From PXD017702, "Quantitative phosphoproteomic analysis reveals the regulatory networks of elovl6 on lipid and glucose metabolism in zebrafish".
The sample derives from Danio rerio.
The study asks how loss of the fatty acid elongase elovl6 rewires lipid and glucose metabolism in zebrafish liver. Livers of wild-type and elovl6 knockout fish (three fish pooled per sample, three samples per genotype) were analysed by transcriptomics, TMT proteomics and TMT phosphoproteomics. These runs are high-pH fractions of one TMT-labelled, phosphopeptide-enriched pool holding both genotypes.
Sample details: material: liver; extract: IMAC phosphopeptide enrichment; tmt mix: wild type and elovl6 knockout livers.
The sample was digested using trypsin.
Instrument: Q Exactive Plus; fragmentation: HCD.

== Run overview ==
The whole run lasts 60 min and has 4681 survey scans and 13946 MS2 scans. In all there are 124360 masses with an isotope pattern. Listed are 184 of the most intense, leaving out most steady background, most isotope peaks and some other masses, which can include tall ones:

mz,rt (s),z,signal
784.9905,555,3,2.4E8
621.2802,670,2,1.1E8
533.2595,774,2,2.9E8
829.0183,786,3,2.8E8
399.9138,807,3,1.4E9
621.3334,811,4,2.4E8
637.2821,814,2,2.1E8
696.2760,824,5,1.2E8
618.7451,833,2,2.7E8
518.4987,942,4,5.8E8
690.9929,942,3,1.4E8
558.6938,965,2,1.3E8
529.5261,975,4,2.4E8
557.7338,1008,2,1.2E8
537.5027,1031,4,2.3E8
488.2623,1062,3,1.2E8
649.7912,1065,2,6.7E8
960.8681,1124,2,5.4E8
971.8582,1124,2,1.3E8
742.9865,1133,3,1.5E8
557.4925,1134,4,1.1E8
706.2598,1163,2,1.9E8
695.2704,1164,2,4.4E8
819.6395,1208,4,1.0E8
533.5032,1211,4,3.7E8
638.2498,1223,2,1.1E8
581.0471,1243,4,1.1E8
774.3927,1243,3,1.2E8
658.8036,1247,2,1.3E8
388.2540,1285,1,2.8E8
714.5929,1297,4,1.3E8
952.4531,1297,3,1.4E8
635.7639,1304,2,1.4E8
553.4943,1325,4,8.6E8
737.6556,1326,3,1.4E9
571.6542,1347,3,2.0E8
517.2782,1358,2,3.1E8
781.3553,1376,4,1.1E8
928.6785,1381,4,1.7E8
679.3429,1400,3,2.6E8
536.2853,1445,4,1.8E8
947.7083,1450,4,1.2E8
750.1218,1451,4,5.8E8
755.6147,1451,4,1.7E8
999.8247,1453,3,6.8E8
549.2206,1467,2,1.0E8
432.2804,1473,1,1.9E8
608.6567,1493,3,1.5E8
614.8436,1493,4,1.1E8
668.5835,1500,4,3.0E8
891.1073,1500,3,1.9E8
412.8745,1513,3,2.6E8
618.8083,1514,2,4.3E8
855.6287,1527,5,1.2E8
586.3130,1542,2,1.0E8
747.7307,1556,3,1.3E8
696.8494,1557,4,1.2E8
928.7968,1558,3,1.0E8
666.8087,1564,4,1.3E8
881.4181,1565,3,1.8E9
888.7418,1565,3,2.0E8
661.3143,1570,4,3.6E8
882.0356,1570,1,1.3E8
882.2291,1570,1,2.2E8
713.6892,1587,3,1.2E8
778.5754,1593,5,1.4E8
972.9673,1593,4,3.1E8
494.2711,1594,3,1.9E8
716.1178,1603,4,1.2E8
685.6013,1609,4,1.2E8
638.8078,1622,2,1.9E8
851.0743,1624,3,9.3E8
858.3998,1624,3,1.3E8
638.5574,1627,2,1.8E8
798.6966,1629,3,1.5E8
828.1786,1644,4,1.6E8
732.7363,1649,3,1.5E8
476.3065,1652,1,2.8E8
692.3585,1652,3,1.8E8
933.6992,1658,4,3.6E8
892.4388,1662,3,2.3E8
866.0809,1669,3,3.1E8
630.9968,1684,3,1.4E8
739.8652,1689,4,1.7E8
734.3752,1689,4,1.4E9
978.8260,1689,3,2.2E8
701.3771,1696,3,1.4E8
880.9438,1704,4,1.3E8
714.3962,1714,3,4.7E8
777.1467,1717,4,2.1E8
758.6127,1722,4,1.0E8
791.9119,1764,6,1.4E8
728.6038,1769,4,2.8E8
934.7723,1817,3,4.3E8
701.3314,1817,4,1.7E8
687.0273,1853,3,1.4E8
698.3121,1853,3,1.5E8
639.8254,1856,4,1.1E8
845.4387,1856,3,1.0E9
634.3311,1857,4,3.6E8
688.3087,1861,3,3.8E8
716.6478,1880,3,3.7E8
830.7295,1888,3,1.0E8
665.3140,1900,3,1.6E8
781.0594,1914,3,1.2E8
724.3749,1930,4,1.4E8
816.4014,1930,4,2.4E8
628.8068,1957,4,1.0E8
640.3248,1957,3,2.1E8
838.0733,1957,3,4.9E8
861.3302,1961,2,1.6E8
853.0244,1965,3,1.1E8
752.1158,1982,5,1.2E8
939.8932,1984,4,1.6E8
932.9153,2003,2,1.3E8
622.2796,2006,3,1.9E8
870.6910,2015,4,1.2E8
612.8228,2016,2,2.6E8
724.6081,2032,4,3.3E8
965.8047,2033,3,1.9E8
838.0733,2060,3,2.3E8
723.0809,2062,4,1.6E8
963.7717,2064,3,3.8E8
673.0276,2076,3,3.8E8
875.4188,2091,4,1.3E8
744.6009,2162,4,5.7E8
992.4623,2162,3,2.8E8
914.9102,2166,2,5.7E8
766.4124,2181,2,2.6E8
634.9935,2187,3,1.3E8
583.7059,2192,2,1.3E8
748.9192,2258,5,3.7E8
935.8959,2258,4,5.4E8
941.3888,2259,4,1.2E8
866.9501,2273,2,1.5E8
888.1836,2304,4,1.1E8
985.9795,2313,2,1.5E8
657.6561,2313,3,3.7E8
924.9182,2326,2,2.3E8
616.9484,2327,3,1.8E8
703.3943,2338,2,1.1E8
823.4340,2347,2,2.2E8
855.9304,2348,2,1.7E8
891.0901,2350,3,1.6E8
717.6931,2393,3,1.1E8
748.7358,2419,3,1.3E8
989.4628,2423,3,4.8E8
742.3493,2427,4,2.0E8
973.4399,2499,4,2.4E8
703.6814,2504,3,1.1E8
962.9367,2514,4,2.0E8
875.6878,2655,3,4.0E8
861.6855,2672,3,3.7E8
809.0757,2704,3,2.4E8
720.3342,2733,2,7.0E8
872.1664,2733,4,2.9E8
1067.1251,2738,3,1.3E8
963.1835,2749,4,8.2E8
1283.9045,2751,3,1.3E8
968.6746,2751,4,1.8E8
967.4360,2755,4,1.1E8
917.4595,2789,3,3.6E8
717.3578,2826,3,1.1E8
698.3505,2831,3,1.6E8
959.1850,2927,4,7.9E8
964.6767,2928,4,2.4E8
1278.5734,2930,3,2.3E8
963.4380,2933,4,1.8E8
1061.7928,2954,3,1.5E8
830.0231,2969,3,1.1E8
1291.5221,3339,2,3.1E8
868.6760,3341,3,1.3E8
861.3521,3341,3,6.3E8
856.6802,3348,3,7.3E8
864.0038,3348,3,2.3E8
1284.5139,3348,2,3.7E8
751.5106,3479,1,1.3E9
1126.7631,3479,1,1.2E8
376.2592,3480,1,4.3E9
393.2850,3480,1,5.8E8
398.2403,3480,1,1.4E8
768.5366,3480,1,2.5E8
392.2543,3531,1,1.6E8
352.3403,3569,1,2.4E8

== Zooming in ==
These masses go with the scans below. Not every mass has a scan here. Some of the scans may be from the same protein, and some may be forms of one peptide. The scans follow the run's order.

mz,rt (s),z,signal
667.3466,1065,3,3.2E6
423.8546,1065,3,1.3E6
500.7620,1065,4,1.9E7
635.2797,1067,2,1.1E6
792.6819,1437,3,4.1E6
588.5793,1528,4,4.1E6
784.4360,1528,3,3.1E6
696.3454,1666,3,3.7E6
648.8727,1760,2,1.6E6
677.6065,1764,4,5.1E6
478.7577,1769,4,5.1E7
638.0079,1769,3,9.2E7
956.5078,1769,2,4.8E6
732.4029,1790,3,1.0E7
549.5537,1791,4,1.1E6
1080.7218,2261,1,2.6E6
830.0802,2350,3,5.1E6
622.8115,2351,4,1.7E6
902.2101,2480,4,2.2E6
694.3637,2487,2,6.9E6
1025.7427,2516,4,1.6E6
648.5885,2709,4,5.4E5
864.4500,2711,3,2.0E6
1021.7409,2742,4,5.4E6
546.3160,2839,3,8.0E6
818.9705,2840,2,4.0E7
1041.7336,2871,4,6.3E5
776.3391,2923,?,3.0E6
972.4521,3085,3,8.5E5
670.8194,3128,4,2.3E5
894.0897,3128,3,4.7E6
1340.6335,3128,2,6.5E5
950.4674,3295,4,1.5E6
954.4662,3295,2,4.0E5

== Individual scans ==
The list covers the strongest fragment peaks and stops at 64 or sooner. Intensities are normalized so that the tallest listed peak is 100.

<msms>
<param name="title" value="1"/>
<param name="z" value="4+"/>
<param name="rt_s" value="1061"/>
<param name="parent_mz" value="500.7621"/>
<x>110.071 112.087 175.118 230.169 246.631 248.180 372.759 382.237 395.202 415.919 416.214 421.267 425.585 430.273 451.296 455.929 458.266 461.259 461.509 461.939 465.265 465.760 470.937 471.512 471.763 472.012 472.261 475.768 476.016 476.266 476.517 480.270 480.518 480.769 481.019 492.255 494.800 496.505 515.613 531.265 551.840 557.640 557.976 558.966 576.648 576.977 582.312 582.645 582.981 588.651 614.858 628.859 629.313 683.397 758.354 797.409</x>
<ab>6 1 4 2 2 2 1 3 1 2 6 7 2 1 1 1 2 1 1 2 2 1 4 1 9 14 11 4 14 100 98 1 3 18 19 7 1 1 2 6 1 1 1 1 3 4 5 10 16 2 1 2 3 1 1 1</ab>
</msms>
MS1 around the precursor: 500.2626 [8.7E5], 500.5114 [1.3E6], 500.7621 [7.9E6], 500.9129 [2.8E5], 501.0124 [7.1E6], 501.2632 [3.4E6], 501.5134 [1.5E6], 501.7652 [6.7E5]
Assignment: (tmt)-QGK(tmt)S(ph)FREHPYGR (99%)
Fragment ions: 110.071 immonium H; 112.087 immonium R-NH3; 175.118 y_1; 230.169 intact tag; 246.631 y_4++; 395.202 y_3; 421.267 b_4-H3PO4++; 476.266 p-H3PO4++++; 476.517 p-H3PO4++++ iso1; 492.255 y_4; 494.800 b_5-H3PO4++; 496.505 p-NH3++++; 531.265 y_8++; 629.313 y_5; 758.354 y_6

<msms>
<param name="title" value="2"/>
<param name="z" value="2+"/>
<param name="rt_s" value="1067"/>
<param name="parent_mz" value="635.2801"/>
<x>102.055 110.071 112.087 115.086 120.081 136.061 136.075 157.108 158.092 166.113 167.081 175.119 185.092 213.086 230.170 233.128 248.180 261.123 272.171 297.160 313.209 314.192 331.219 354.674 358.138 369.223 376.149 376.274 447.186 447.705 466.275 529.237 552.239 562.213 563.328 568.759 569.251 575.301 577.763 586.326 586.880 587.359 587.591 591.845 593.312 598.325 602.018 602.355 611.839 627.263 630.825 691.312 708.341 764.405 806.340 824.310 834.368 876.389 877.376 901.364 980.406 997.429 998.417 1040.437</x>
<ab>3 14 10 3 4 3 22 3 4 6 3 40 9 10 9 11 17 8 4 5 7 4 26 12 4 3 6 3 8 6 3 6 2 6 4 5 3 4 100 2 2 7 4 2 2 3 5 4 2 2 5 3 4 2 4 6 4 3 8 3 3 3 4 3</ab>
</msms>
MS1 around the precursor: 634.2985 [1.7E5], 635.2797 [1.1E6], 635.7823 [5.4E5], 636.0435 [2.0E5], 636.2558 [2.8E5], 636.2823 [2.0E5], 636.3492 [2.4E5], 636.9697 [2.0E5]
Assignment: DPYADDFDRR (99%)
Fragment ions: 112.087 immonium R-NH3; 120.081 immonium F; 136.075 immonium Y; 157.108 y_1-H2O; 158.092 y_1-NH3; 175.119 y_1; 185.092 a_2; 213.086 b_2; 233.128 int. PY-CO; 261.123 int. PY; 313.209 y_2-H2O; 314.192 y_2-NH3; 331.219 y_2; 354.674 y_5++; 358.138 b_3-H2O; 376.149 b_3; 447.186 b_4; 447.705 y_7++; 529.237 y_8++; 562.213 b_5; 568.759 y_9-H2O++; 569.251 y_9-NH3++; 575.301 y_4-H2O; 577.763 y_9++; 593.312 y_4; 691.312 y_5-NH3; 708.341 y_5; 806.340 y_6-NH3; 824.310 b_7; 876.389 y_7-H2O; 877.376 y_7-NH3; 1040.437 y_8-NH3

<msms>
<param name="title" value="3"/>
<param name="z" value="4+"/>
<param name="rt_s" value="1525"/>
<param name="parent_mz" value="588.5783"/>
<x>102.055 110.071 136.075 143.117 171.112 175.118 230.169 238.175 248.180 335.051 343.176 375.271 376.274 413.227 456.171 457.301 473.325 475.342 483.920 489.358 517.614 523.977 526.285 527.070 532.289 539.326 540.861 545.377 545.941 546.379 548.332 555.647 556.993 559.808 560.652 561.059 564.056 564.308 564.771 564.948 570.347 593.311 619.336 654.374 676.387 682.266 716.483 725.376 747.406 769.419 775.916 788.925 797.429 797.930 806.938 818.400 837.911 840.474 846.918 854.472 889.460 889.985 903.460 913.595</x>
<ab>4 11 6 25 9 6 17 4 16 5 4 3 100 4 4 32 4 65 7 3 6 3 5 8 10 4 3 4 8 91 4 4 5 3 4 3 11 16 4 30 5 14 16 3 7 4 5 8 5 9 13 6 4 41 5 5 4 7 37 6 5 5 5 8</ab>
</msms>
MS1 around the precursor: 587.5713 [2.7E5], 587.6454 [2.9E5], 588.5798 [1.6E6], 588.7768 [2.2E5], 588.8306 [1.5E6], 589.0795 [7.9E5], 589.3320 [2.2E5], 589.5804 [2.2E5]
Assignment: (tmt)-RK(tmt)TS(ph)PEPDGEGIAVK(tmt) (95%); (tmt)-RK(tmt)T(ph)SPEPDGEGIAVK(tmt) (5%)
Fragment ions for the leading candidate: 102.055 immonium E; 143.117 int. GI-CO; 171.112 int. GI; 230.169 intact tag; 238.175 y_2++; 376.274 y_1; 413.227 b_6+++; 456.171 int. PDGEG; 457.301 b_4-H3PO4++; 475.342 y_2; 483.920 b_8+++; 545.941 b_10+++; 546.379 y_3; 564.948 b_11+++; 570.347 b_6-H3PO4++; 619.336 b_6++; 676.387 b_8-H3PO4++; 716.483 y_5; 725.376 b_8++; 769.419 b_10-H3PO4++; 797.930 b_11-H3PO4++; 818.400 b_10++; 837.911 b_11-H2O++; 846.918 b_11++; 854.472 b_12-H3PO4++; 889.985 b_13-H3PO4++; 903.460 b_12++; 913.595 b_4-H3PO4

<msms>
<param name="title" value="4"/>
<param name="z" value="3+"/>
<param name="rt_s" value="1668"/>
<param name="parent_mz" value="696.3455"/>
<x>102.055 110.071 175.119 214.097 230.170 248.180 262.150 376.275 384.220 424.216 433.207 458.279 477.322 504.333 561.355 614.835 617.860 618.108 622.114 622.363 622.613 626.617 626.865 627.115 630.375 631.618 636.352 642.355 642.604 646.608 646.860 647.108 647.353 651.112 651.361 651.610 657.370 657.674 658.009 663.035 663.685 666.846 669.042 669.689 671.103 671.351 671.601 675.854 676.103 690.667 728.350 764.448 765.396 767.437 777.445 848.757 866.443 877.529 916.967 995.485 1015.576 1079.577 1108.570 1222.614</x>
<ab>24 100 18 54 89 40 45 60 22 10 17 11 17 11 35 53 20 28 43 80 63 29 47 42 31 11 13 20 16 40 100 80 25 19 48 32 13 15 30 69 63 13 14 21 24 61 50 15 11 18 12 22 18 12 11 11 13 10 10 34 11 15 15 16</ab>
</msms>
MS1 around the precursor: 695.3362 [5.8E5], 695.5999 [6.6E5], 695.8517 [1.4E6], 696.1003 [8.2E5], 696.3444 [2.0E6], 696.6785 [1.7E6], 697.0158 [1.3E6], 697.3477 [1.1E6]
Assignment: (tmt)-FTSAETEINHS(ph)GQK(tmt) (99%)
Fragment ions: 102.055 immonium E; 110.071 immonium H; 230.170 intact tag; 376.275 y_1; 384.220 y_5-H3PO4++; 433.207 y_5++; 504.333 y_2; 561.355 y_3; 630.375 y_4-H3PO4; 636.352 b_4; 663.685 p-H3PO4+++; 690.667 p-NH3+++; 728.350 y_4; 765.396 b_5; 767.437 y_5-H3PO4; 866.443 b_6; 995.485 b_7; 1108.570 b_8; 1222.614 b_9

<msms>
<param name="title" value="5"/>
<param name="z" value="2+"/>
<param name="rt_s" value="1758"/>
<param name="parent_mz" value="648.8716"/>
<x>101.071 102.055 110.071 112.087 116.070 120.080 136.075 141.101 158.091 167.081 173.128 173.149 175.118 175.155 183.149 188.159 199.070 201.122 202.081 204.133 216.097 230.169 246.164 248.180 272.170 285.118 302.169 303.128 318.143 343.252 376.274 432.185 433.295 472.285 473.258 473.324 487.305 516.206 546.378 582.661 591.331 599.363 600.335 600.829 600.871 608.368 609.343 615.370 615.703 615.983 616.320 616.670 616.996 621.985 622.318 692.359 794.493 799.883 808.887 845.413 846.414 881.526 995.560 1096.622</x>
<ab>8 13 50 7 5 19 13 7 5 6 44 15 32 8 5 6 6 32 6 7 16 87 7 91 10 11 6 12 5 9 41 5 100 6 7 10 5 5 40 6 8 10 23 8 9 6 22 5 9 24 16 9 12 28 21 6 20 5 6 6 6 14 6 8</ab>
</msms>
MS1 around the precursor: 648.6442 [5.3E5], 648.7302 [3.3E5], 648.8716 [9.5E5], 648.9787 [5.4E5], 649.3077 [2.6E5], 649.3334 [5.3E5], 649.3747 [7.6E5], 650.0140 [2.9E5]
Assignment: TVTNSFTIGK(tmt) (99%)
Fragment ions: 120.080 immonium F; 173.128 a_2; 201.122 b_2; 230.169 intact tag; 285.118 int. TNS-H2O; 302.169 b_3; 303.128 int. TNS; 376.274 y_1; 433.295 y_2; 546.378 y_3; 794.493 y_5; 881.526 y_6; 995.560 y_7; 1096.622 y_8

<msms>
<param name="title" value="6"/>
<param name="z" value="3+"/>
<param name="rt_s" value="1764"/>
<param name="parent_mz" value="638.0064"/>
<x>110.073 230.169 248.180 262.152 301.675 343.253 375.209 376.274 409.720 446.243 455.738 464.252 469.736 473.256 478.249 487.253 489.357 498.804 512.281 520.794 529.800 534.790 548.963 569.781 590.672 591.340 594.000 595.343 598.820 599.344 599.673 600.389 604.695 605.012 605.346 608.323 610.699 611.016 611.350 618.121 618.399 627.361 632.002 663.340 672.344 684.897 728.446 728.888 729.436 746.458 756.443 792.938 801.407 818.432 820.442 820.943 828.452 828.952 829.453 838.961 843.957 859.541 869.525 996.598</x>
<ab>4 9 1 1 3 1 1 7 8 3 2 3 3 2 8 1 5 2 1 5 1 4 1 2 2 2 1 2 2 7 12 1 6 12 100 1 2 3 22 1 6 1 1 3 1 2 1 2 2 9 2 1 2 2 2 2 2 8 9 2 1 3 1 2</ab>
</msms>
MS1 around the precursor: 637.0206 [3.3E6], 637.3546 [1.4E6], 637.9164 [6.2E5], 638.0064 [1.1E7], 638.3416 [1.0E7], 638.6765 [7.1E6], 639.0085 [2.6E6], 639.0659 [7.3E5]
Assignment: (tmt)-TDRFS(ph)HIQEIK(tmt) (99%)
Fragment ions: 110.073 immonium H; 230.169 intact tag; 301.675 b_3++; 375.209 b_4++; 376.274 y_1; 409.720 b_5-H3PO4++; 446.243 b_2; 478.249 b_6-H3PO4++; 489.357 y_2; 498.804 y_6++; 534.790 b_7-H3PO4++; 598.820 b_8-H3PO4++; 600.389 y_3-H2O; 605.346 p-H3PO4+++; 618.399 y_3; 632.002 p-H2O+++; 663.340 b_9-H3PO4++; 684.897 y_9-H3PO4++; 728.446 y_4-H2O; 729.436 y_4-NH3; 746.458 y_4; 818.432 b_5-H3PO4; 859.541 y_5; 996.598 y_6

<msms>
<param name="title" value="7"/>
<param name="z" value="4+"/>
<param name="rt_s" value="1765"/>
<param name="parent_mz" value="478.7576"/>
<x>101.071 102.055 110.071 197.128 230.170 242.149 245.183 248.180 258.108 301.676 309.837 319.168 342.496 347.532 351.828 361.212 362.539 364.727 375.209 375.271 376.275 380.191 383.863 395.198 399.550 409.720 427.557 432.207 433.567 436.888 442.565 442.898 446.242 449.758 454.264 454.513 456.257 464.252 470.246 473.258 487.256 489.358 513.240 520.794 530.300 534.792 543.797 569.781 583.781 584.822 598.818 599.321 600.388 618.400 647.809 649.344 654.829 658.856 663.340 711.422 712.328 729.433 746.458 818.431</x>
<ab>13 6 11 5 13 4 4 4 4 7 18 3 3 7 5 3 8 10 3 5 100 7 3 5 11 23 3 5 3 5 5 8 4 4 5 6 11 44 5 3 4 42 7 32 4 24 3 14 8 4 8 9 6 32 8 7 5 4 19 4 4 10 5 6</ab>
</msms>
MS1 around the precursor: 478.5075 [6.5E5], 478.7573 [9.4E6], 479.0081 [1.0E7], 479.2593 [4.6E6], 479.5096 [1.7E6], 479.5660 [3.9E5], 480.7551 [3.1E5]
The same neutral mass as scan 6, at another charge and at about the same time. Shared peaks include scan 6's b_2, b_3++, b_4++, y_1, y_2, y_3 and y_4.
Assignment: (tmt)-TDRFS(ph)HIQEIK(tmt) (99%)
Fragment ions: 101.071 immonium Q; 102.055 immonium E; 110.071 immonium H; 230.170 intact tag; 242.149 int. IQ; 245.183 y_2++; 258.108 int. QE; 301.676 b_3++; 351.828 b_6+++; 364.727 y_4-H2O++; 375.209 b_4++; 376.275 y_1; 409.720 b_5-H3PO4++; 432.207 b_8+++; 446.242 b_2; 454.264 p-H3PO4++++; 454.513 p-H3PO4++++ iso1; 489.358 y_2; 534.792 b_7-H3PO4++; 583.781 b_7++; 598.818 b_8-H3PO4++; 599.321 b_8-H3PO4++ iso1; 600.388 y_3-H2O; 618.400 y_3; 647.809 b_8++; 663.340 b_9-H3PO4++; 712.328 b_9++; 729.433 y_4-NH3; 746.458 y_4; 818.431 b_5-H3PO4

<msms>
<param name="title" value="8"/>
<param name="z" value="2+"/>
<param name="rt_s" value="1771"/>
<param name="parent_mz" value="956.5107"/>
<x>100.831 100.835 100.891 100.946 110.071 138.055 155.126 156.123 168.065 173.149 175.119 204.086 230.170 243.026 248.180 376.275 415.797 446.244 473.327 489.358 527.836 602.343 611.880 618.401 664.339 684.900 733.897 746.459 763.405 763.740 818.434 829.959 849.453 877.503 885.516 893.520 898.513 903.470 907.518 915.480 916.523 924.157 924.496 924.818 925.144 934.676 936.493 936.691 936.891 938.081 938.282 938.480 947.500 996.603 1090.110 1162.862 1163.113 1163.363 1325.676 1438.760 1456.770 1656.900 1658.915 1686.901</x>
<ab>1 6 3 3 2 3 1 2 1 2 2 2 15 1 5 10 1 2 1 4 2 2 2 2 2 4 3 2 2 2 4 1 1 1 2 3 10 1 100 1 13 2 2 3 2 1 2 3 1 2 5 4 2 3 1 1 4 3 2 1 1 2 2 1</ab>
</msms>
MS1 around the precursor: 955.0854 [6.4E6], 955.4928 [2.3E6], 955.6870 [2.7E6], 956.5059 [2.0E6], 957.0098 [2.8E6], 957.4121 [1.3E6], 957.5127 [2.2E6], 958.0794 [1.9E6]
The same neutral mass as scan 7, at another charge and at about the same time. The peaks in common include that scan's b_2, y_1, y_2, y_3 and y_4.
Assignment: (tmt)-TDRFS(ph)HIQEIK(tmt) (99%)
Fragment ions: 110.071 immonium H; 230.170 intact tag; 376.275 y_1; 446.244 b_2; 489.358 y_2; 602.343 b_3; 618.401 y_3; 684.900 y_9-H3PO4++; 746.459 y_4; 818.434 b_5-H3PO4; 907.518 p-H3PO4++; 947.500 p-H2O++; 996.603 y_6; 1325.676 b_9-H3PO4; 1438.760 b_10-H3PO4

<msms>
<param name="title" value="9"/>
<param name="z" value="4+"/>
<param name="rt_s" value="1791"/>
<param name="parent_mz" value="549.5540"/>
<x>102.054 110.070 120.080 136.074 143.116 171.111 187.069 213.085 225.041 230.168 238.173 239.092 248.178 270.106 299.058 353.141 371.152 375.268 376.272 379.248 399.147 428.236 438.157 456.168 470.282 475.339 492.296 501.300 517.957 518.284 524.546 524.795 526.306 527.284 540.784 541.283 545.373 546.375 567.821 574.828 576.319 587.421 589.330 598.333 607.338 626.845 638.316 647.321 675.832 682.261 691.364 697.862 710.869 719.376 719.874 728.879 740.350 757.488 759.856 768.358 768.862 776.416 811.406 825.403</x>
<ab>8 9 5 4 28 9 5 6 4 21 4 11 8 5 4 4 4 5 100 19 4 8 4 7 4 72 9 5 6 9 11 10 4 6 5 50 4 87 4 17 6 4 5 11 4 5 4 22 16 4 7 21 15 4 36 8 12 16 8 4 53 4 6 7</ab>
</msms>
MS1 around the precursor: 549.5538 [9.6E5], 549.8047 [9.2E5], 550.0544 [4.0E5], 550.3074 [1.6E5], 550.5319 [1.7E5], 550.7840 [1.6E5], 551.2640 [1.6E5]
Relative to scan 3, the neutral mass is about 156.10 Da lighter. The peaks in common include scan 3's y_1, y_2, y_2++ and y_3. Moved by the same mass, divided by the ion's charge: scan 3's b_6++ to 541.283 (b_5++ here), b_8++ to 647.321 (b_7++ here), b_10++ to 740.350 (b_9++ here), b_11++ to 768.862 (b_10++ here), b_12++ to 825.403 (b_11++ here).
Assignment: (tmt)-K(tmt)TS(ph)PEPDGEGIAVK(tmt) (90%); (tmt)-K(tmt)T(ph)SPEPDGEGIAVK(tmt) (5%)
Fragment ions for the leading candidate: 102.054 immonium E; 143.116 int. GI-CO; 171.111 int. GI; 187.069 int. GE; 213.085 int. PD; 230.168 intact tag; 238.173 y_2++; 270.106 int. PDG; 376.272 y_1; 379.248 b_3-H3PO4++; 399.147 int. EPDG; 428.236 b_3++; 456.168 int. PDGEG; 475.339 y_2; 492.296 b_5-H3PO4++; 541.283 b_5++; 546.375 y_3; 587.421 b_1; 598.333 b_7-H3PO4++; 626.845 b_8-H3PO4++; 638.316 b_7-H2O++; 647.321 b_7++; 675.832 b_8++; 691.364 b_9-H3PO4++; 719.874 b_10-H3PO4++; 740.350 b_9++; 757.488 b_3-H3PO4; 759.856 b_10-H2O++; 768.862 b_10++; 776.416 b_11-H3PO4++; 825.403 b_11++

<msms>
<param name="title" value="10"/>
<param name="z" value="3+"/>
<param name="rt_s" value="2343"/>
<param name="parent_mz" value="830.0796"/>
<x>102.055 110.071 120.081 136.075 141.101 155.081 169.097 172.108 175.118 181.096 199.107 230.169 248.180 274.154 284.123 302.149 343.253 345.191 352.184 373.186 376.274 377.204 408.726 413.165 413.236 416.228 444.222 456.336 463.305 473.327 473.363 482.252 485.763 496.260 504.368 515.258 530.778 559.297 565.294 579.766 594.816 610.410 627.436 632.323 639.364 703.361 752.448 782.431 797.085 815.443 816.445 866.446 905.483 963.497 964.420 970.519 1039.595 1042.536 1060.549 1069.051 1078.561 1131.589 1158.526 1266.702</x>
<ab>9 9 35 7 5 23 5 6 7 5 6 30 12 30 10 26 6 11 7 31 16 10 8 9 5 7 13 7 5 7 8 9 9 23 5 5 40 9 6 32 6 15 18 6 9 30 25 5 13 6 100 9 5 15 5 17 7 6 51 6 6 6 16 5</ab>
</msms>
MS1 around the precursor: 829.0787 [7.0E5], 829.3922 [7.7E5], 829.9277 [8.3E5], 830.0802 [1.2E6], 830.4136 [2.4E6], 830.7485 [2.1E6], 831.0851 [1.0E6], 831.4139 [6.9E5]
Assignment: (tmt)-M(ox)PSAALPGFAAAPPSTIS(ph)PHSR (85%); (tmt)-M(ox)PSAALPGFAAAPPS(ph)TISPHSR (10%)
Fragment ions for the leading candidate: 110.071 immonium H; 120.081 immonium F; 141.101 int. AP-CO; 155.081 int. PG; 169.097 int. AP; 175.118 y_1; 230.169 intact tag; 302.149 int. PGF; 373.186 int. PGFA; 377.204 b_1; 444.222 int. PGFAA; 482.252 y_9-H3PO4++; 496.260 y_4; 515.258 int. PGFAAA; 530.778 y_10-H3PO4++; 579.766 y_10++; 632.323 b_4; 639.364 b_5-CH4SO; 703.361 b_5; 752.448 b_6-CH4SO; 816.445 b_6; 866.446 y_8-H3PO4; 963.497 y_9-H3PO4; 964.420 y_8; 970.519 b_8; 1060.549 y_10-H3PO4; 1131.589 y_11-H3PO4; 1158.526 y_10; 1266.702 b_12-CH4SO

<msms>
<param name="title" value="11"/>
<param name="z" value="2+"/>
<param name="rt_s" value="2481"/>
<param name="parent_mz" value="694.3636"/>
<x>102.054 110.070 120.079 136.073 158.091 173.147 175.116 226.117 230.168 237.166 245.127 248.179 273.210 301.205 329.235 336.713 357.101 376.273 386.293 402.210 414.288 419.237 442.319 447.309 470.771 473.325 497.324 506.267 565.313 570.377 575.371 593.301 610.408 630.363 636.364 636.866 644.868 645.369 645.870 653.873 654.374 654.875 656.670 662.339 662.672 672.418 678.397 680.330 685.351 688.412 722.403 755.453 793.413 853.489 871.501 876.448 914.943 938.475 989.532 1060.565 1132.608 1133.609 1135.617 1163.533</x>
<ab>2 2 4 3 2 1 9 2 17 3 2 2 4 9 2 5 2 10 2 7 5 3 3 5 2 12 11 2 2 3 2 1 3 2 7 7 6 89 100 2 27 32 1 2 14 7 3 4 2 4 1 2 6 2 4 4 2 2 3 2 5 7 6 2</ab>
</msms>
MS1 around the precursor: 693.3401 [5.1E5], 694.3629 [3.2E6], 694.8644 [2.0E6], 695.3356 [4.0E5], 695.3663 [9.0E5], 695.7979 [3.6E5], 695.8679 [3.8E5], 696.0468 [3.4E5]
Assignment: (tmt)-ALT(ph)ISSSPFR (99%)
Fragment ions: 120.079 immonium F; 158.091 y_1-NH3; 175.116 y_1; 230.168 intact tag; 273.210 a_1; 301.205 b_1; 386.293 a_2; 402.210 y_3-NH3; 414.288 b_2; 419.237 y_3; 497.324 b_3-H3PO4; 506.267 y_4; 593.301 y_5; 610.408 b_4-H3PO4; 645.369 p-H3PO4++; 645.870 p-H3PO4++ iso1; 680.330 y_6; 685.351 p-H2O++; 793.413 y_7; 871.501 b_7-H3PO4; 876.448 y_8-H3PO4; 989.532 y_9-H3PO4

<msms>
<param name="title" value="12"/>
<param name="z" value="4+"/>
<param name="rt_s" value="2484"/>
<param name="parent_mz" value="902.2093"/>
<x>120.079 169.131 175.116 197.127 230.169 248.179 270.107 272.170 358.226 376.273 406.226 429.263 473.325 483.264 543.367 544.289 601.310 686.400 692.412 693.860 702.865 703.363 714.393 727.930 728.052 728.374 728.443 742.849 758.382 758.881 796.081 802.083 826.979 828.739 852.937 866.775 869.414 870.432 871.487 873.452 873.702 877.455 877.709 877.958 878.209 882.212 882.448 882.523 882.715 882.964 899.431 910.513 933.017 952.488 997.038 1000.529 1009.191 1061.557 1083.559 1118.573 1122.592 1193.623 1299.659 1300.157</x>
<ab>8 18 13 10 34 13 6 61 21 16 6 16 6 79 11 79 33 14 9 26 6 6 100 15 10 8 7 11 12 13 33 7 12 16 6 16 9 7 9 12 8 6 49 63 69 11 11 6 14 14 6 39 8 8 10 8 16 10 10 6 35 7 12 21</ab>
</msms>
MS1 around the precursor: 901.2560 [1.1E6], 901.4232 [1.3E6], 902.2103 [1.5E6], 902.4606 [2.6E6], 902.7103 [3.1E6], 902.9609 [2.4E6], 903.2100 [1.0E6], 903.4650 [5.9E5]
Assignment: (tmt)-QAN(deam)GIPVPNGFPK(tmt)PDEPPELNRQS(ph)PNPR selected as M+1 (90%)
Fragment ions: 120.079 immonium F; 169.131 int. PV-CO; 175.116 y_1; 197.127 int. PV; 230.169 intact tag; 272.170 y_2; 358.226 b_1; 429.263 b_2; 483.264 y_4; 544.289 b_3; 601.310 b_4; 686.400 a_5; 693.860 y_12-H3PO4++; 714.393 b_5; 742.849 y_12++; 758.382 y_13-H3PO4++; 758.881 y_13-H3PO4++ iso1; 828.739 y_19+++; 877.455 p-H3PO4++++; 877.709 p-H3PO4++++ iso1; 877.958 p-H3PO4++++ iso2; 878.209 p-H3PO4++++ iso3; 882.523 a_7; 910.513 b_7; 1193.623 y_19-H3PO4++

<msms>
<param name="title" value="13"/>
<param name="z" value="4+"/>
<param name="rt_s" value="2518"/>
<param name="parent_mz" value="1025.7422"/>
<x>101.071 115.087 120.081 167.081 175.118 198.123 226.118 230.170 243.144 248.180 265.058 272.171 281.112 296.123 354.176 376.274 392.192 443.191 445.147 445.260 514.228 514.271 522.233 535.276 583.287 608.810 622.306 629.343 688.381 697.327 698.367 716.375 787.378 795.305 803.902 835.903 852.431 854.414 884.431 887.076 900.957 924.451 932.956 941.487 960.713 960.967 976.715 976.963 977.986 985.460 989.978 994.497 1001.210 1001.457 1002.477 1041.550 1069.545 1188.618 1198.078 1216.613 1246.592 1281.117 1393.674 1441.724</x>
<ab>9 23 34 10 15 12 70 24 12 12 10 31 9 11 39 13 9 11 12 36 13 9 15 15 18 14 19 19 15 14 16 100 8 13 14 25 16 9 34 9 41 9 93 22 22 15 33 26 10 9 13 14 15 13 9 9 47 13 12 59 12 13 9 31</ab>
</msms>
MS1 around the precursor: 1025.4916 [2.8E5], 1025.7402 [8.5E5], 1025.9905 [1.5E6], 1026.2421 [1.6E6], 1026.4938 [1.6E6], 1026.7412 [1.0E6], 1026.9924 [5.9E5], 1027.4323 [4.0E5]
Assignment: (tmt)-GSAPSSPQQFPQPS(ph)PTFANPPPPGK(tmt)DFYDEM(ox)AR (90%)
Fragment ions: 101.071 immonium Q; 120.081 immonium F; 175.118 y_1; 198.123 int. PQ-CO; 226.118 int. PQ; 230.170 intact tag; 265.058 int. PS(ph); 354.176 int. PQQ; 445.260 b_3; 522.233 y_4; 622.306 y_14+++; 629.343 b_5; 688.381 a_6; 698.367 b_6-H2O; 716.375 b_6; 787.378 y_11++; 803.902 y_12-CH4SO++; 835.903 y_12++; 852.431 y_13-CH4SO++; 884.431 y_13++; 887.076 y_21+++; 900.957 y_14-CH4SO++; 932.956 y_14++; 941.487 b_8; 989.978 y_15++; 1041.550 a_9; 1069.545 b_9; 1188.618 a_10; 1198.078 y_19++; 1216.613 b_10; 1281.117 y_21-H3PO4++; 1393.674 y_23-H3PO4++; 1441.724 b_12

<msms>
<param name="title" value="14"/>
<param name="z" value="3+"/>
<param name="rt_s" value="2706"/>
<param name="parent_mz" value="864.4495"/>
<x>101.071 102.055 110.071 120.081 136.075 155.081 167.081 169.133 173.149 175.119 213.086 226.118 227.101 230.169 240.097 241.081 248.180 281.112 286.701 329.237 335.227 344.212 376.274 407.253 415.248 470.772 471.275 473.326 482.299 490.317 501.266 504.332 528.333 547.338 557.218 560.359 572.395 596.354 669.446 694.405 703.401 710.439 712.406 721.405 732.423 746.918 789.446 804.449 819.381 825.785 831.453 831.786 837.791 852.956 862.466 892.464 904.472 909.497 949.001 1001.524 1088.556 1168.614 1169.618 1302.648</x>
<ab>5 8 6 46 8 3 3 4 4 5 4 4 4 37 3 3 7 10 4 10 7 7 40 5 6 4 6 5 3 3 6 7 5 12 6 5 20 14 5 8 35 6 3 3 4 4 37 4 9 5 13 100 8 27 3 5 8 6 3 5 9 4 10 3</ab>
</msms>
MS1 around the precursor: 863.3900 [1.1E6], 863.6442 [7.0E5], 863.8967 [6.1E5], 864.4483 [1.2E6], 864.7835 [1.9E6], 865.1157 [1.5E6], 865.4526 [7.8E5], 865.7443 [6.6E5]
Assignment: (tmt)-NAISLPRLDVDS(ph)PN(deam)GC(cam)PVK(tmt) (90%)
Fragment ions: 213.086 int. PN(deam); 230.169 intact tag; 286.701 y_3++; 344.212 b_1; 376.274 y_1; 415.248 b_2; 482.299 b_7-H2O++; 501.266 y_7++; 528.333 b_3; 572.395 y_3; 596.354 b_9-H2O++; 703.401 b_11-H2O++; 710.439 b_5-H2O; 712.406 b_11++; 732.423 y_4; 746.918 b_12-H3PO4++; 789.446 y_5; 831.786 p-H3PO4+++; 852.956 b_14-H3PO4++; 904.472 y_6; 1001.524 y_7

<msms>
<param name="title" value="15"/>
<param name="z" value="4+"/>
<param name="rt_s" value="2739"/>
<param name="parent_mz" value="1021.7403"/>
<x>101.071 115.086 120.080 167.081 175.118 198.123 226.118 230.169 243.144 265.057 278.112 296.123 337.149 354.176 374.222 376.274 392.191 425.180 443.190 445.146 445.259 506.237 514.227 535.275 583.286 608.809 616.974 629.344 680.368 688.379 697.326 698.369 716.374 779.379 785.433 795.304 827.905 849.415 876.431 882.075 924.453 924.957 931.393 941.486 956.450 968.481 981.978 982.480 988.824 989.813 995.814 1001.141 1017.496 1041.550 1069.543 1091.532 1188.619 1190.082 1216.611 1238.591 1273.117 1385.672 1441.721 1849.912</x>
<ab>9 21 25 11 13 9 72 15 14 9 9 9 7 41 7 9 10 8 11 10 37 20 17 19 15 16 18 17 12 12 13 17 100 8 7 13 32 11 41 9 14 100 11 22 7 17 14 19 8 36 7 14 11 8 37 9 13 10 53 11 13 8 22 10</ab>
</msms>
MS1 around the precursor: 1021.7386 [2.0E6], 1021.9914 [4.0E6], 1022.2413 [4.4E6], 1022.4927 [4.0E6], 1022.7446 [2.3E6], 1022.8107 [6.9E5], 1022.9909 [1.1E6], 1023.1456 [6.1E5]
Relative to scan 13, this peptide measures about 16.01 Da lighter. Recurring here: that scan's b_3, b_5, b_6, b_8, b_9, b_10, b_12 and y_1. Shifted by that mass, divided by the ion's charge: that scan's y_4 to 506.237, y_11++ to 779.379, y_12++ to 827.905, y_13++ to 876.431, y_14++ to 924.957.
Assignment: (tmt)-GSAPSSPQQFPQPS(ph)PTFANPPPPGK(tmt)DFYDEMAR (98%)
Fragment ions: 101.071 immonium Q; 120.080 immonium F; 175.118 y_1; 198.123 int. PQ-CO; 226.118 int. PQ; 230.169 intact tag; 265.057 int. PS(ph); 354.176 int. PQQ; 374.222 b_2; 445.259 b_3; 506.237 y_4; 616.974 y_14+++; 629.344 b_5; 688.379 a_6; 698.369 b_6-H2O; 716.374 b_6; 779.379 y_11++; 827.905 y_12++; 876.431 y_13++; 924.453 b_8-NH3; 924.957 y_14++; 931.393 y_7; 941.486 b_8; 981.978 y_15++; 982.480 y_15++ iso1; 1017.496 y_16++; 1041.550 a_9; 1069.543 b_9; 1188.619 a_10; 1190.082 y_19++; 1216.611 b_10; 1273.117 y_21-H3PO4++; 1385.672 y_9-H2O; 1441.721 b_12

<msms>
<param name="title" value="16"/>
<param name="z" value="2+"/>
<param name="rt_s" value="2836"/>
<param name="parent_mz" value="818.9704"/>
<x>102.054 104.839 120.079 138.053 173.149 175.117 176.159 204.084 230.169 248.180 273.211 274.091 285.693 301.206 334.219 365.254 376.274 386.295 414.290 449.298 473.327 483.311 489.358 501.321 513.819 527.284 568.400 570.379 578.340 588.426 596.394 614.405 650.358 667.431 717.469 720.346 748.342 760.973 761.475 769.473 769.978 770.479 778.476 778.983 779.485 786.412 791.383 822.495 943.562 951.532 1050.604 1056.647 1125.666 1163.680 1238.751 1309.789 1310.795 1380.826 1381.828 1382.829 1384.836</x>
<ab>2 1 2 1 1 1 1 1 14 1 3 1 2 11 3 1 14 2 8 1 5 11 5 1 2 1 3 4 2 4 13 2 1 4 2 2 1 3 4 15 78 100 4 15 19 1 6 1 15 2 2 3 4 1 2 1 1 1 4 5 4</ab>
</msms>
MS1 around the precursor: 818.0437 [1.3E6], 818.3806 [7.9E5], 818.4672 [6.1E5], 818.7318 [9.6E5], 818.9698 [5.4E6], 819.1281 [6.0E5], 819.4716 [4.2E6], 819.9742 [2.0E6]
Assignment: (tmt)-AIS(ph)LPEEVIK(tmt) (99%)
Fragment ions: 102.054 immonium E; 230.169 intact tag; 273.211 a_1; 301.206 b_1; 376.274 y_1; 386.295 a_2; 414.290 b_2; 483.311 b_3-H3PO4; 489.358 y_2; 588.426 y_3; 596.394 b_4-H3PO4; 717.469 y_4; 769.978 p-H3PO4++; 770.479 p-H3PO4++ iso1; 822.495 b_6-H3PO4; 943.562 y_6; 951.532 b_7-H3PO4; 1050.604 b_8-H3PO4; 1056.647 y_7; 1125.666 y_8-H3PO4; 1163.680 b_9-H3PO4; 1238.751 y_9-H3PO4

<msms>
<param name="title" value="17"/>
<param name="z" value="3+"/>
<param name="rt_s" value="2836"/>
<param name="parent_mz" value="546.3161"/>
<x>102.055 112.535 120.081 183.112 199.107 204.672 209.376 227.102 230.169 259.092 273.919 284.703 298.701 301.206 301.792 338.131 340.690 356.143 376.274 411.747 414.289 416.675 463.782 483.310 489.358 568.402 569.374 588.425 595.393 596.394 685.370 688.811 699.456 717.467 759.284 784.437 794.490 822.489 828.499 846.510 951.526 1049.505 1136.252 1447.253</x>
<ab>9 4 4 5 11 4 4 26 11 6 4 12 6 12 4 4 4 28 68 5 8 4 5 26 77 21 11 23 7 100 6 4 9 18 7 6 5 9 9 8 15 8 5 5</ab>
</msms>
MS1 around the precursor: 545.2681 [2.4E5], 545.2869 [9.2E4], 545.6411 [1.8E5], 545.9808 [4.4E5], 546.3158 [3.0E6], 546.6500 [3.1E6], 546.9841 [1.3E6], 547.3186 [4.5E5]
The same neutral mass as scan 16, in a different charge state and at about the same time. Recurring here: scan 16's b_1, b_2, y_1, y_2, y_3 and y_4.
Assignment: (tmt)-AIS(ph)LPEEVIK(tmt) (99%)
Fragment ions: 102.055 immonium E; 199.107 int. PE-CO; 227.102 int. PE; 230.169 intact tag; 259.092 int. EE; 301.206 b_1; 338.131 int. PEE-H2O; 356.143 int. PEE; 376.274 y_1; 414.289 b_2; 483.310 b_3-H3PO4; 489.358 y_2; 588.425 y_3; 596.394 b_4-H3PO4; 699.456 y_4-H2O; 717.467 y_4; 822.489 b_6-H3PO4; 828.499 y_5-H2O; 846.510 y_5; 951.526 b_7-H3PO4; 1049.505 b_7

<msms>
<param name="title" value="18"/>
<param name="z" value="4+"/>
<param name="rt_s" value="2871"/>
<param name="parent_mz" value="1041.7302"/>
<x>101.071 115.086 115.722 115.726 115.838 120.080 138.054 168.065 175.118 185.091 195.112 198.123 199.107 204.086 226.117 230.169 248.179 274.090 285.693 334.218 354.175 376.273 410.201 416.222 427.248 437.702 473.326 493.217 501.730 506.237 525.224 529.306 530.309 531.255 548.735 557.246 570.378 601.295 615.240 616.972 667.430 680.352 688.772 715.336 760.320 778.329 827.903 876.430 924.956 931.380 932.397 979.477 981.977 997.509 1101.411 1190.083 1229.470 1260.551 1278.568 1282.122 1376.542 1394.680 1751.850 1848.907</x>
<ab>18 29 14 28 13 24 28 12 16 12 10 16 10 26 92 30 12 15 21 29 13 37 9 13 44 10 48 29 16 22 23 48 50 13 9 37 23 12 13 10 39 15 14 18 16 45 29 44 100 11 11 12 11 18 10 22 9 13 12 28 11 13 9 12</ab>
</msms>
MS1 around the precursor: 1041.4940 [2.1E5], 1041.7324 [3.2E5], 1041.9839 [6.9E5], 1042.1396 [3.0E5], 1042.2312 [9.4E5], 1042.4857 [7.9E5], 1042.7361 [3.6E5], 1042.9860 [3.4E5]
Relative to scan 15, this peptide measures about 79.96 Da heavier. Shared peaks include that scan's y_1, y_4, y_12++, y_13++, y_14++, y_14+++, y_15++ and y_19++. Moved by the same mass: that scan's b_3 to 525.224.
Assignment: (tmt)-GS(ph)APSS(ph)PQQFPQPSPTFANPPPPGK(tmt)DFYDEMAR (70%); (tmt)-GS(ph)APS(ph)SPQQFPQPSPTFANPPPPGK(tmt)DFYDEMAR (15%)
Fragment ions for the leading candidate: 101.071 immonium Q; 120.080 immonium F; 175.118 y_1; 230.169 intact tag; 354.175 int. PQQ; 410.201 int. PQPS; 427.248 b_3-H3PO4; 506.237 y_4; 525.224 b_3; 530.309 int. GK(tmt)D; 531.255 int. PTFAN; 601.295 int. PSPTFA; 616.972 y_14+++; 778.329 b_6-H3PO4; 827.903 y_12++; 876.430 y_13++; 924.956 y_14++; 981.977 y_15++; 1101.411 b_8; 1190.083 y_19++; 1229.470 b_9; 1278.568 b_10-H3PO4; 1282.122 y_21++; 1376.542 b_10; 1394.680 y_23++; 1751.850 y_13; 1848.907 y_14

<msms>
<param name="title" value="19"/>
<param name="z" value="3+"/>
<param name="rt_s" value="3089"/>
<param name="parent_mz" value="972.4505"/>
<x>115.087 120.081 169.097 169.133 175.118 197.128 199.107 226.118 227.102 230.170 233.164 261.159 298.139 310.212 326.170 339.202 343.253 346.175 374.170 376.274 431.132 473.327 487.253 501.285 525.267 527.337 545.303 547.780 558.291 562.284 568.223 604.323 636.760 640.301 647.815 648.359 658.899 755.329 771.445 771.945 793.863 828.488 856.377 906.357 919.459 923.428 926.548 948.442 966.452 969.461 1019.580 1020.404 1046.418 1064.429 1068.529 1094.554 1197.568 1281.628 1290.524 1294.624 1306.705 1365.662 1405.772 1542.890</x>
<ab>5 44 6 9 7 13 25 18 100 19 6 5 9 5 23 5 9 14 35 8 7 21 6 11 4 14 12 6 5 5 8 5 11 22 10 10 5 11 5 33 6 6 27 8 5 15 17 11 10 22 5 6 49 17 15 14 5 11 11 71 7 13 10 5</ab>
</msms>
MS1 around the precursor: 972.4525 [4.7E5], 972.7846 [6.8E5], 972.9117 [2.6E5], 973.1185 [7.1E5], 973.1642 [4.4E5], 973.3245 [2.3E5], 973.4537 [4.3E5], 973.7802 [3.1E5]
Assignment: (tmt)-TS(ph)TFC(cam)GTPEFLAPEVLTDSNYTR (55%); (tmt)-TST(ph)FC(cam)GTPEFLAPEVLTDSNYTR (30%); (tmt)-T(ph)STFC(cam)GTPEFLAPEVLTDSNYTR (10%)
Fragment ions for the leading candidate: 120.081 immonium F; 175.118 y_1; 230.170 intact tag; 298.139 int. APE; 326.170 int. PEV; 374.170 int. PEF; 487.253 int. PEFL; 501.285 b_3-H3PO4; 558.291 int. PEFLA; 640.301 y_5; 647.815 y_11++; 648.359 b_4-H3PO4; 755.329 y_6; 856.377 y_7; 906.357 b_5; 966.452 p-H2O+++; 969.461 y_8; 1046.418 b_7-H2O; 1064.429 b_7; 1068.529 y_9; 1197.568 y_10; 1290.524 b_9; 1294.624 y_11; 1365.662 y_12

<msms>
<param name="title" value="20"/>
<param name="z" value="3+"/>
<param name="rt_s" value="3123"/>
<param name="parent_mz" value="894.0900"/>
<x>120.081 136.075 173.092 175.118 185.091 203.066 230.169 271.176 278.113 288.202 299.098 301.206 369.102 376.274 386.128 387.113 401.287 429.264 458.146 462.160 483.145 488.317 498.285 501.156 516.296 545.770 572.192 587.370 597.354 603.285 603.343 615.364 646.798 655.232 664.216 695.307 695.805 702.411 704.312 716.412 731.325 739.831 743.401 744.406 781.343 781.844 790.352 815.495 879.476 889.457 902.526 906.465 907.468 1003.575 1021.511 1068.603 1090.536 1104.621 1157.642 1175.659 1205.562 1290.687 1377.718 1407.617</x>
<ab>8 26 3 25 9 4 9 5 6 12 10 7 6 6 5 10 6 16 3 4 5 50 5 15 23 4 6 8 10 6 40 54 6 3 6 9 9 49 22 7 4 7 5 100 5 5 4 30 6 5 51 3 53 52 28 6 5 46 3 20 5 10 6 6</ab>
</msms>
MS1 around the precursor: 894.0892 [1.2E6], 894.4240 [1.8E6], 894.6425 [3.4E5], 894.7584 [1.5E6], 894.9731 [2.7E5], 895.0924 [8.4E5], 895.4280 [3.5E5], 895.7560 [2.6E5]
Assignment: (tmt)-AQSVEYNS(ph)DSDATTSLVDSLLR (99%)
Fragment ions: 136.075 immonium Y; 173.092 int. AT; 175.118 y_1; 203.066 int. DS; 230.169 intact tag; 271.176 y_2-NH3; 278.113 int. YN; 288.202 y_2; 301.206 b_1; 401.287 y_3; 429.264 b_2; 488.317 y_4; 498.285 b_3-H2O; 516.296 b_3; 587.370 a_4; 597.354 b_4-H2O; 603.343 y_5; 615.364 b_4; 702.411 y_6; 716.412 a_5; 744.406 b_5; 815.495 y_7; 879.476 a_6; 889.457 b_6-H2O; 902.526 y_8; 907.468 b_6; 1003.575 y_9; 1021.511 b_7; 1090.536 b_8-H3PO4; 1104.621 y_10; 1157.642 y_11-H2O; 1175.659 y_11; 1205.562 b_9-H3PO4; 1290.687 y_12; 1377.718 y_13; 1407.617 b_11-H3PO4

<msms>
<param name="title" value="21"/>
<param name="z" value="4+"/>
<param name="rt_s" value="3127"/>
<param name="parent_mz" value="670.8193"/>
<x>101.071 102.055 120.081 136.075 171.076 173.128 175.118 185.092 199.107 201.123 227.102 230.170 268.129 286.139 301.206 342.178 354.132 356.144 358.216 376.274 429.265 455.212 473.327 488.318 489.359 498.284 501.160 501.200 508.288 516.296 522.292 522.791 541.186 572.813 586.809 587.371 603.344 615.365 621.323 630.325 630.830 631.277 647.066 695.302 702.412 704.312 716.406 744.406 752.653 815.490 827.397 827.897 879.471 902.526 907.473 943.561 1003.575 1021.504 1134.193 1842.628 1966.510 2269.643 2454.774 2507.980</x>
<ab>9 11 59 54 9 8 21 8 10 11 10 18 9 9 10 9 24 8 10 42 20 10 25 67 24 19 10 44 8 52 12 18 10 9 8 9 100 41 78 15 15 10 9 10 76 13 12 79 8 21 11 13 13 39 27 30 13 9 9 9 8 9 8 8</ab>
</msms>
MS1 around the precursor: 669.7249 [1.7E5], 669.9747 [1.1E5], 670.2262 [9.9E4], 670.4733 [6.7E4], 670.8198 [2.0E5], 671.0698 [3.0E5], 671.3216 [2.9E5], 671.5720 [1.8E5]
Same neutral mass as scan 20, at another charge and at about the same time. A modification may sit on another residue here, which would move the fragments between the two sites. The peaks in common include scan 20's b_7, y_1, y_4, y_5, y_6, y_7, y_8 and y_9.
Assignment: (tmt)-AQSVEYNSDS(ph)DATTSLVDSLLR (55%); (tmt)-AQSVEYNS(ph)DSDATTSLVDSLLR (40%)
Fragment ions for the leading candidate: 101.071 immonium Q; 102.055 immonium E; 136.075 immonium Y; 173.128 int. SL-CO; 175.118 y_1; 201.123 int. SL; 230.170 intact tag; 301.206 b_1; 429.265 b_2; 488.318 y_4; 498.284 b_3-H2O; 516.296 b_3; 587.371 a_4; 603.344 y_5; 615.365 b_4; 702.412 y_6; 744.406 b_5; 815.490 y_7; 879.471 a_6; 902.526 y_8; 907.473 b_6; 1003.575 y_9; 1021.504 b_7

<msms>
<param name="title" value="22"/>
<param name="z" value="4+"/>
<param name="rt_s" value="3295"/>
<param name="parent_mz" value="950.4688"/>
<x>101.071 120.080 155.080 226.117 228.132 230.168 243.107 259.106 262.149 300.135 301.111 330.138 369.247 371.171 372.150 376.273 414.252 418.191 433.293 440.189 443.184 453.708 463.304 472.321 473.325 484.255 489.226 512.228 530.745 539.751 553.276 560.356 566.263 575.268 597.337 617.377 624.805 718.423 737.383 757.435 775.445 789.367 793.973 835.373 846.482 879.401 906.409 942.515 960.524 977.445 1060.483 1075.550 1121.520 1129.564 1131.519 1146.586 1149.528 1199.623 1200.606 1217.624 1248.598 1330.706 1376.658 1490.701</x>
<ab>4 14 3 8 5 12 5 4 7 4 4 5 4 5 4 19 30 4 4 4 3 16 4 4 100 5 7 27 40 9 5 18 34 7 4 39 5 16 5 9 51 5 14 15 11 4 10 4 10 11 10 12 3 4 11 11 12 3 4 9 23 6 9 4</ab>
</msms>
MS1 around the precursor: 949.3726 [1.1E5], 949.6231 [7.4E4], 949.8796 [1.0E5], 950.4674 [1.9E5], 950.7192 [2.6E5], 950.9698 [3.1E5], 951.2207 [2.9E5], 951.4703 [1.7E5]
Assignment: (tmt)-TT(ph)PPEAATAVQNSQS(ph)PMAALILAADNAGTGSPK(tmt) (55%); (tmt)-T(ph)TPPEAATAVQNSQS(ph)PMAALILAADNAGTGSPK(tmt) (40%)
Fragment ions for the leading candidate: 101.071 immonium Q; 228.132 int. VQ; 230.168 intact tag; 243.107 int. QN; 300.135 int. PMA; 301.111 int. ADN; 330.138 int. QNS; 369.247 int. AALI; 371.171 int. PMAA; 372.150 int. AADN; 376.273 y_1; 414.252 b_2-H3PO4; 473.325 y_2; 484.255 int. PMAAL; 512.228 b_2; 560.356 y_3; 597.337 int. PMAALI; 617.377 y_4; 718.423 y_5; 757.435 y_6-H2O; 775.445 y_6; 835.373 b_5; 846.482 y_7; 906.409 b_6; 942.515 y_8-H2O; 960.524 y_8; 977.445 b_7; 1060.483 b_8-H2O; 1075.550 y_9; 1129.564 y_10-NH3; 1131.519 b_9-H2O; 1146.586 y_10; 1149.528 b_9; 1199.623 y_11-H2O; 1200.606 y_11-NH3; 1217.624 y_11; 1248.598 b_10; 1330.706 y_12; 1376.658 b_11; 1490.701 b_12

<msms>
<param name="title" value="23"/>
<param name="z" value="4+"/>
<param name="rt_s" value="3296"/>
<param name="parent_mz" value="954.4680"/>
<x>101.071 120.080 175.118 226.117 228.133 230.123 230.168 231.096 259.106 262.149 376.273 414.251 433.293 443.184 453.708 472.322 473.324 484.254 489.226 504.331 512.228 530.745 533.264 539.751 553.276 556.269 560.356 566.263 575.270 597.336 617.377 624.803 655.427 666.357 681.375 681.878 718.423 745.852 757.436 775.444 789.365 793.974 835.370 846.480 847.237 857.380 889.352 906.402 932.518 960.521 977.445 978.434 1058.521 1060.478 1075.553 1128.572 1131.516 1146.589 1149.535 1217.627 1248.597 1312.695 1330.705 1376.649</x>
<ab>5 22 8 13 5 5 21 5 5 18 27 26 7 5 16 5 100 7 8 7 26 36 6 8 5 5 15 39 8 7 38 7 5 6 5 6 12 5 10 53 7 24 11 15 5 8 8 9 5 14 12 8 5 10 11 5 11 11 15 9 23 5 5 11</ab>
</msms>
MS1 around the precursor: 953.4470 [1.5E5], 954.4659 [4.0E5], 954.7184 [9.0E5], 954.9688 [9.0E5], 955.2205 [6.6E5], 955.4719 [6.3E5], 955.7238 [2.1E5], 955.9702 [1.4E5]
Assignment: (tmt)-TT(ph)PPEAATAVQNSQS(ph)PM(ox)AALILAADNAGTGSPK(tmt) (70%); (tmt)-T(ph)TPPEAATAVQNSQS(ph)PM(ox)AALILAADNAGTGSPK(tmt) (20%)
Fragment ions for the leading candidate: 101.071 immonium Q; 228.133 int. VQ; 230.168 intact tag; 376.273 y_1; 414.251 b_2-H3PO4; 473.324 y_2; 512.228 b_2; 560.356 y_3; 617.377 y_4; 718.423 y_5; 757.436 y_6-H2O; 775.444 y_6; 835.370 b_5; 846.480 y_7; 906.402 b_6; 960.521 y_8; 977.445 b_7; 1058.521 y_9-NH3; 1060.478 b_8-H2O; 1075.553 y_9; 1128.572 y_10-H2O; 1131.516 b_9-H2O; 1146.589 y_10; 1149.535 b_9; 1217.627 y_11; 1248.597 b_10; 1312.695 y_12-H2O; 1330.705 y_12; 1376.649 b_11

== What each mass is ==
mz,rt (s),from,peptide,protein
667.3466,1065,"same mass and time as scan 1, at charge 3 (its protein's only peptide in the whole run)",(tmt)-QGK(tmt)S(ph)FREHPYGR,khdrbs1a (rests on one peptide)
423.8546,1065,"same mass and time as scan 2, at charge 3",DPYADDFDRR,sec16a
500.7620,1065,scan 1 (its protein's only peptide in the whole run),(tmt)-QGK(tmt)S(ph)FREHPYGR,khdrbs1a (rests on one peptide)
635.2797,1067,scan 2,DPYADDFDRR,sec16a
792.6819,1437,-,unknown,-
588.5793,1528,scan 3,(tmt)-RK(tmt)TS(ph)PEPDGEGIAVK(tmt) (site uncertain),irf2bp2b
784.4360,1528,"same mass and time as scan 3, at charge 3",(tmt)-RK(tmt)TS(ph)PEPDGEGIAVK(tmt) (site uncertain),irf2bp2b
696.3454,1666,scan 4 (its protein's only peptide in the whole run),(tmt)-FTSAETEINHS(ph)GQK(tmt),asgrl1 (rests on one peptide)
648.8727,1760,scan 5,TVTNSFTIGK(tmt),fabp10a
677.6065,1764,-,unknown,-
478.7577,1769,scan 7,(tmt)-TDRFS(ph)HIQEIK(tmt),fabp10a
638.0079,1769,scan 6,(tmt)-TDRFS(ph)HIQEIK(tmt),fabp10a
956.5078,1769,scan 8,(tmt)-TDRFS(ph)HIQEIK(tmt),fabp10a
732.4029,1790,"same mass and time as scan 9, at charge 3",(tmt)-K(tmt)TS(ph)PEPDGEGIAVK(tmt) (site uncertain),irf2bp2b
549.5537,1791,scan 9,(tmt)-K(tmt)TS(ph)PEPDGEGIAVK(tmt) (site uncertain),irf2bp2b
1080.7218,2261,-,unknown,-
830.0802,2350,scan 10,(tmt)-M(ox)PSAALPGFAAAPPSTIS(ph)PHSR (site uncertain),irf2bp2b
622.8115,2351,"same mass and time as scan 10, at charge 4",(tmt)-M(ox)PSAALPGFAAAPPSTIS(ph)PHSR (site uncertain),irf2bp2b
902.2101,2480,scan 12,(tmt)-QAN(deam)GIPVPNGFPK(tmt)PDEPPELNRQS(ph)PNPR selected as M+1,irf2bp2b
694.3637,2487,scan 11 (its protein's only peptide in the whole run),(tmt)-ALT(ph)ISSSPFR,sphk2 (rests on one peptide)
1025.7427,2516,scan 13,(tmt)-GSAPSSPQQFPQPS(ph)PTFANPPPPGK(tmt)DFYDEM(ox)AR,sec16a
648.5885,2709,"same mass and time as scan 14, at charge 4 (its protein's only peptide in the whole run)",(tmt)-NAISLPRLDVDS(ph)PN(deam)GC(cam)PVK(tmt),cdc42ep1a (rests on one peptide)
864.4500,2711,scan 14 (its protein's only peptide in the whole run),(tmt)-NAISLPRLDVDS(ph)PN(deam)GC(cam)PVK(tmt),cdc42ep1a (rests on one peptide)
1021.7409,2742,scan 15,(tmt)-GSAPSSPQQFPQPS(ph)PTFANPPPPGK(tmt)DFYDEMAR,sec16a
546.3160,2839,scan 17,(tmt)-AIS(ph)LPEEVIK(tmt),fabp10a
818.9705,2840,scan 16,(tmt)-AIS(ph)LPEEVIK(tmt),fabp10a
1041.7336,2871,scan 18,(tmt)-GS(ph)APSS(ph)PQQFPQPSPTFANPPPPGK(tmt)DFYDEMAR (site uncertain),sec16a
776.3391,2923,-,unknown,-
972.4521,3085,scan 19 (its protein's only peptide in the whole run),(tmt)-TS(ph)TFC(cam)GTPEFLAPEVLTDSNYTR (site uncertain),pkn3 (rests on one peptide)
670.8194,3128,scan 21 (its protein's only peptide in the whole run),(tmt)-AQSVEYNSDS(ph)DATTSLVDSLLR (site uncertain),cdc42ep1a (rests on one peptide)
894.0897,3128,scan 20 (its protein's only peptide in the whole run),(tmt)-AQSVEYNS(ph)DSDATTSLVDSLLR,cdc42ep1a (rests on one peptide)
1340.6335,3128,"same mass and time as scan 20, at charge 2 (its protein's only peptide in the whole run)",(tmt)-AQSVEYNS(ph)DSDATTSLVDSLLR,cdc42ep1a (rests on one peptide)
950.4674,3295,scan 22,(tmt)-TT(ph)PPEAATAVQNSQS(ph)PMAALILAADNAGTGSPK(tmt) (site uncertain),irf2bp2b
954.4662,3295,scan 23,(tmt)-TT(ph)PPEAATAVQNSQS(ph)PM(ox)AALILAADNAGTGSPK(tmt) (site uncertain),irf2bp2b

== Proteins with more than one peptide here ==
- Scans 2, 13, 15 and 18: 2 peptides of Protein transport protein sec16 (sec16a, A0A8M3B225). These scans cover residues 1133-1142 and 1829-1861 of its 2183 residues.
- Scans 3, 9, 10, 12, 22 and 23: 5 peptides of Interferon regulatory factor 2-binding protein 2-B (irf2bp2b, Q7T2G1). These scans cover residues 115-142, 265-279 and 297-351 of its 501 residues.
- Scans 5, 6, 7, 8, 16 and 17: 3 peptides of Fatty acid-binding protein 10-A, liver basic (fabp10a, Q9I8L5). These scans cover residues 21-30, 58-67 and 94-104 of its 126 residues.
- Scans 14, 20 and 21: 2 peptides of Cdc42 effector protein 1 (cdc42ep1a, A0A8M2B274). These scans cover residues 115-133 and 240-261 of its 351 residues.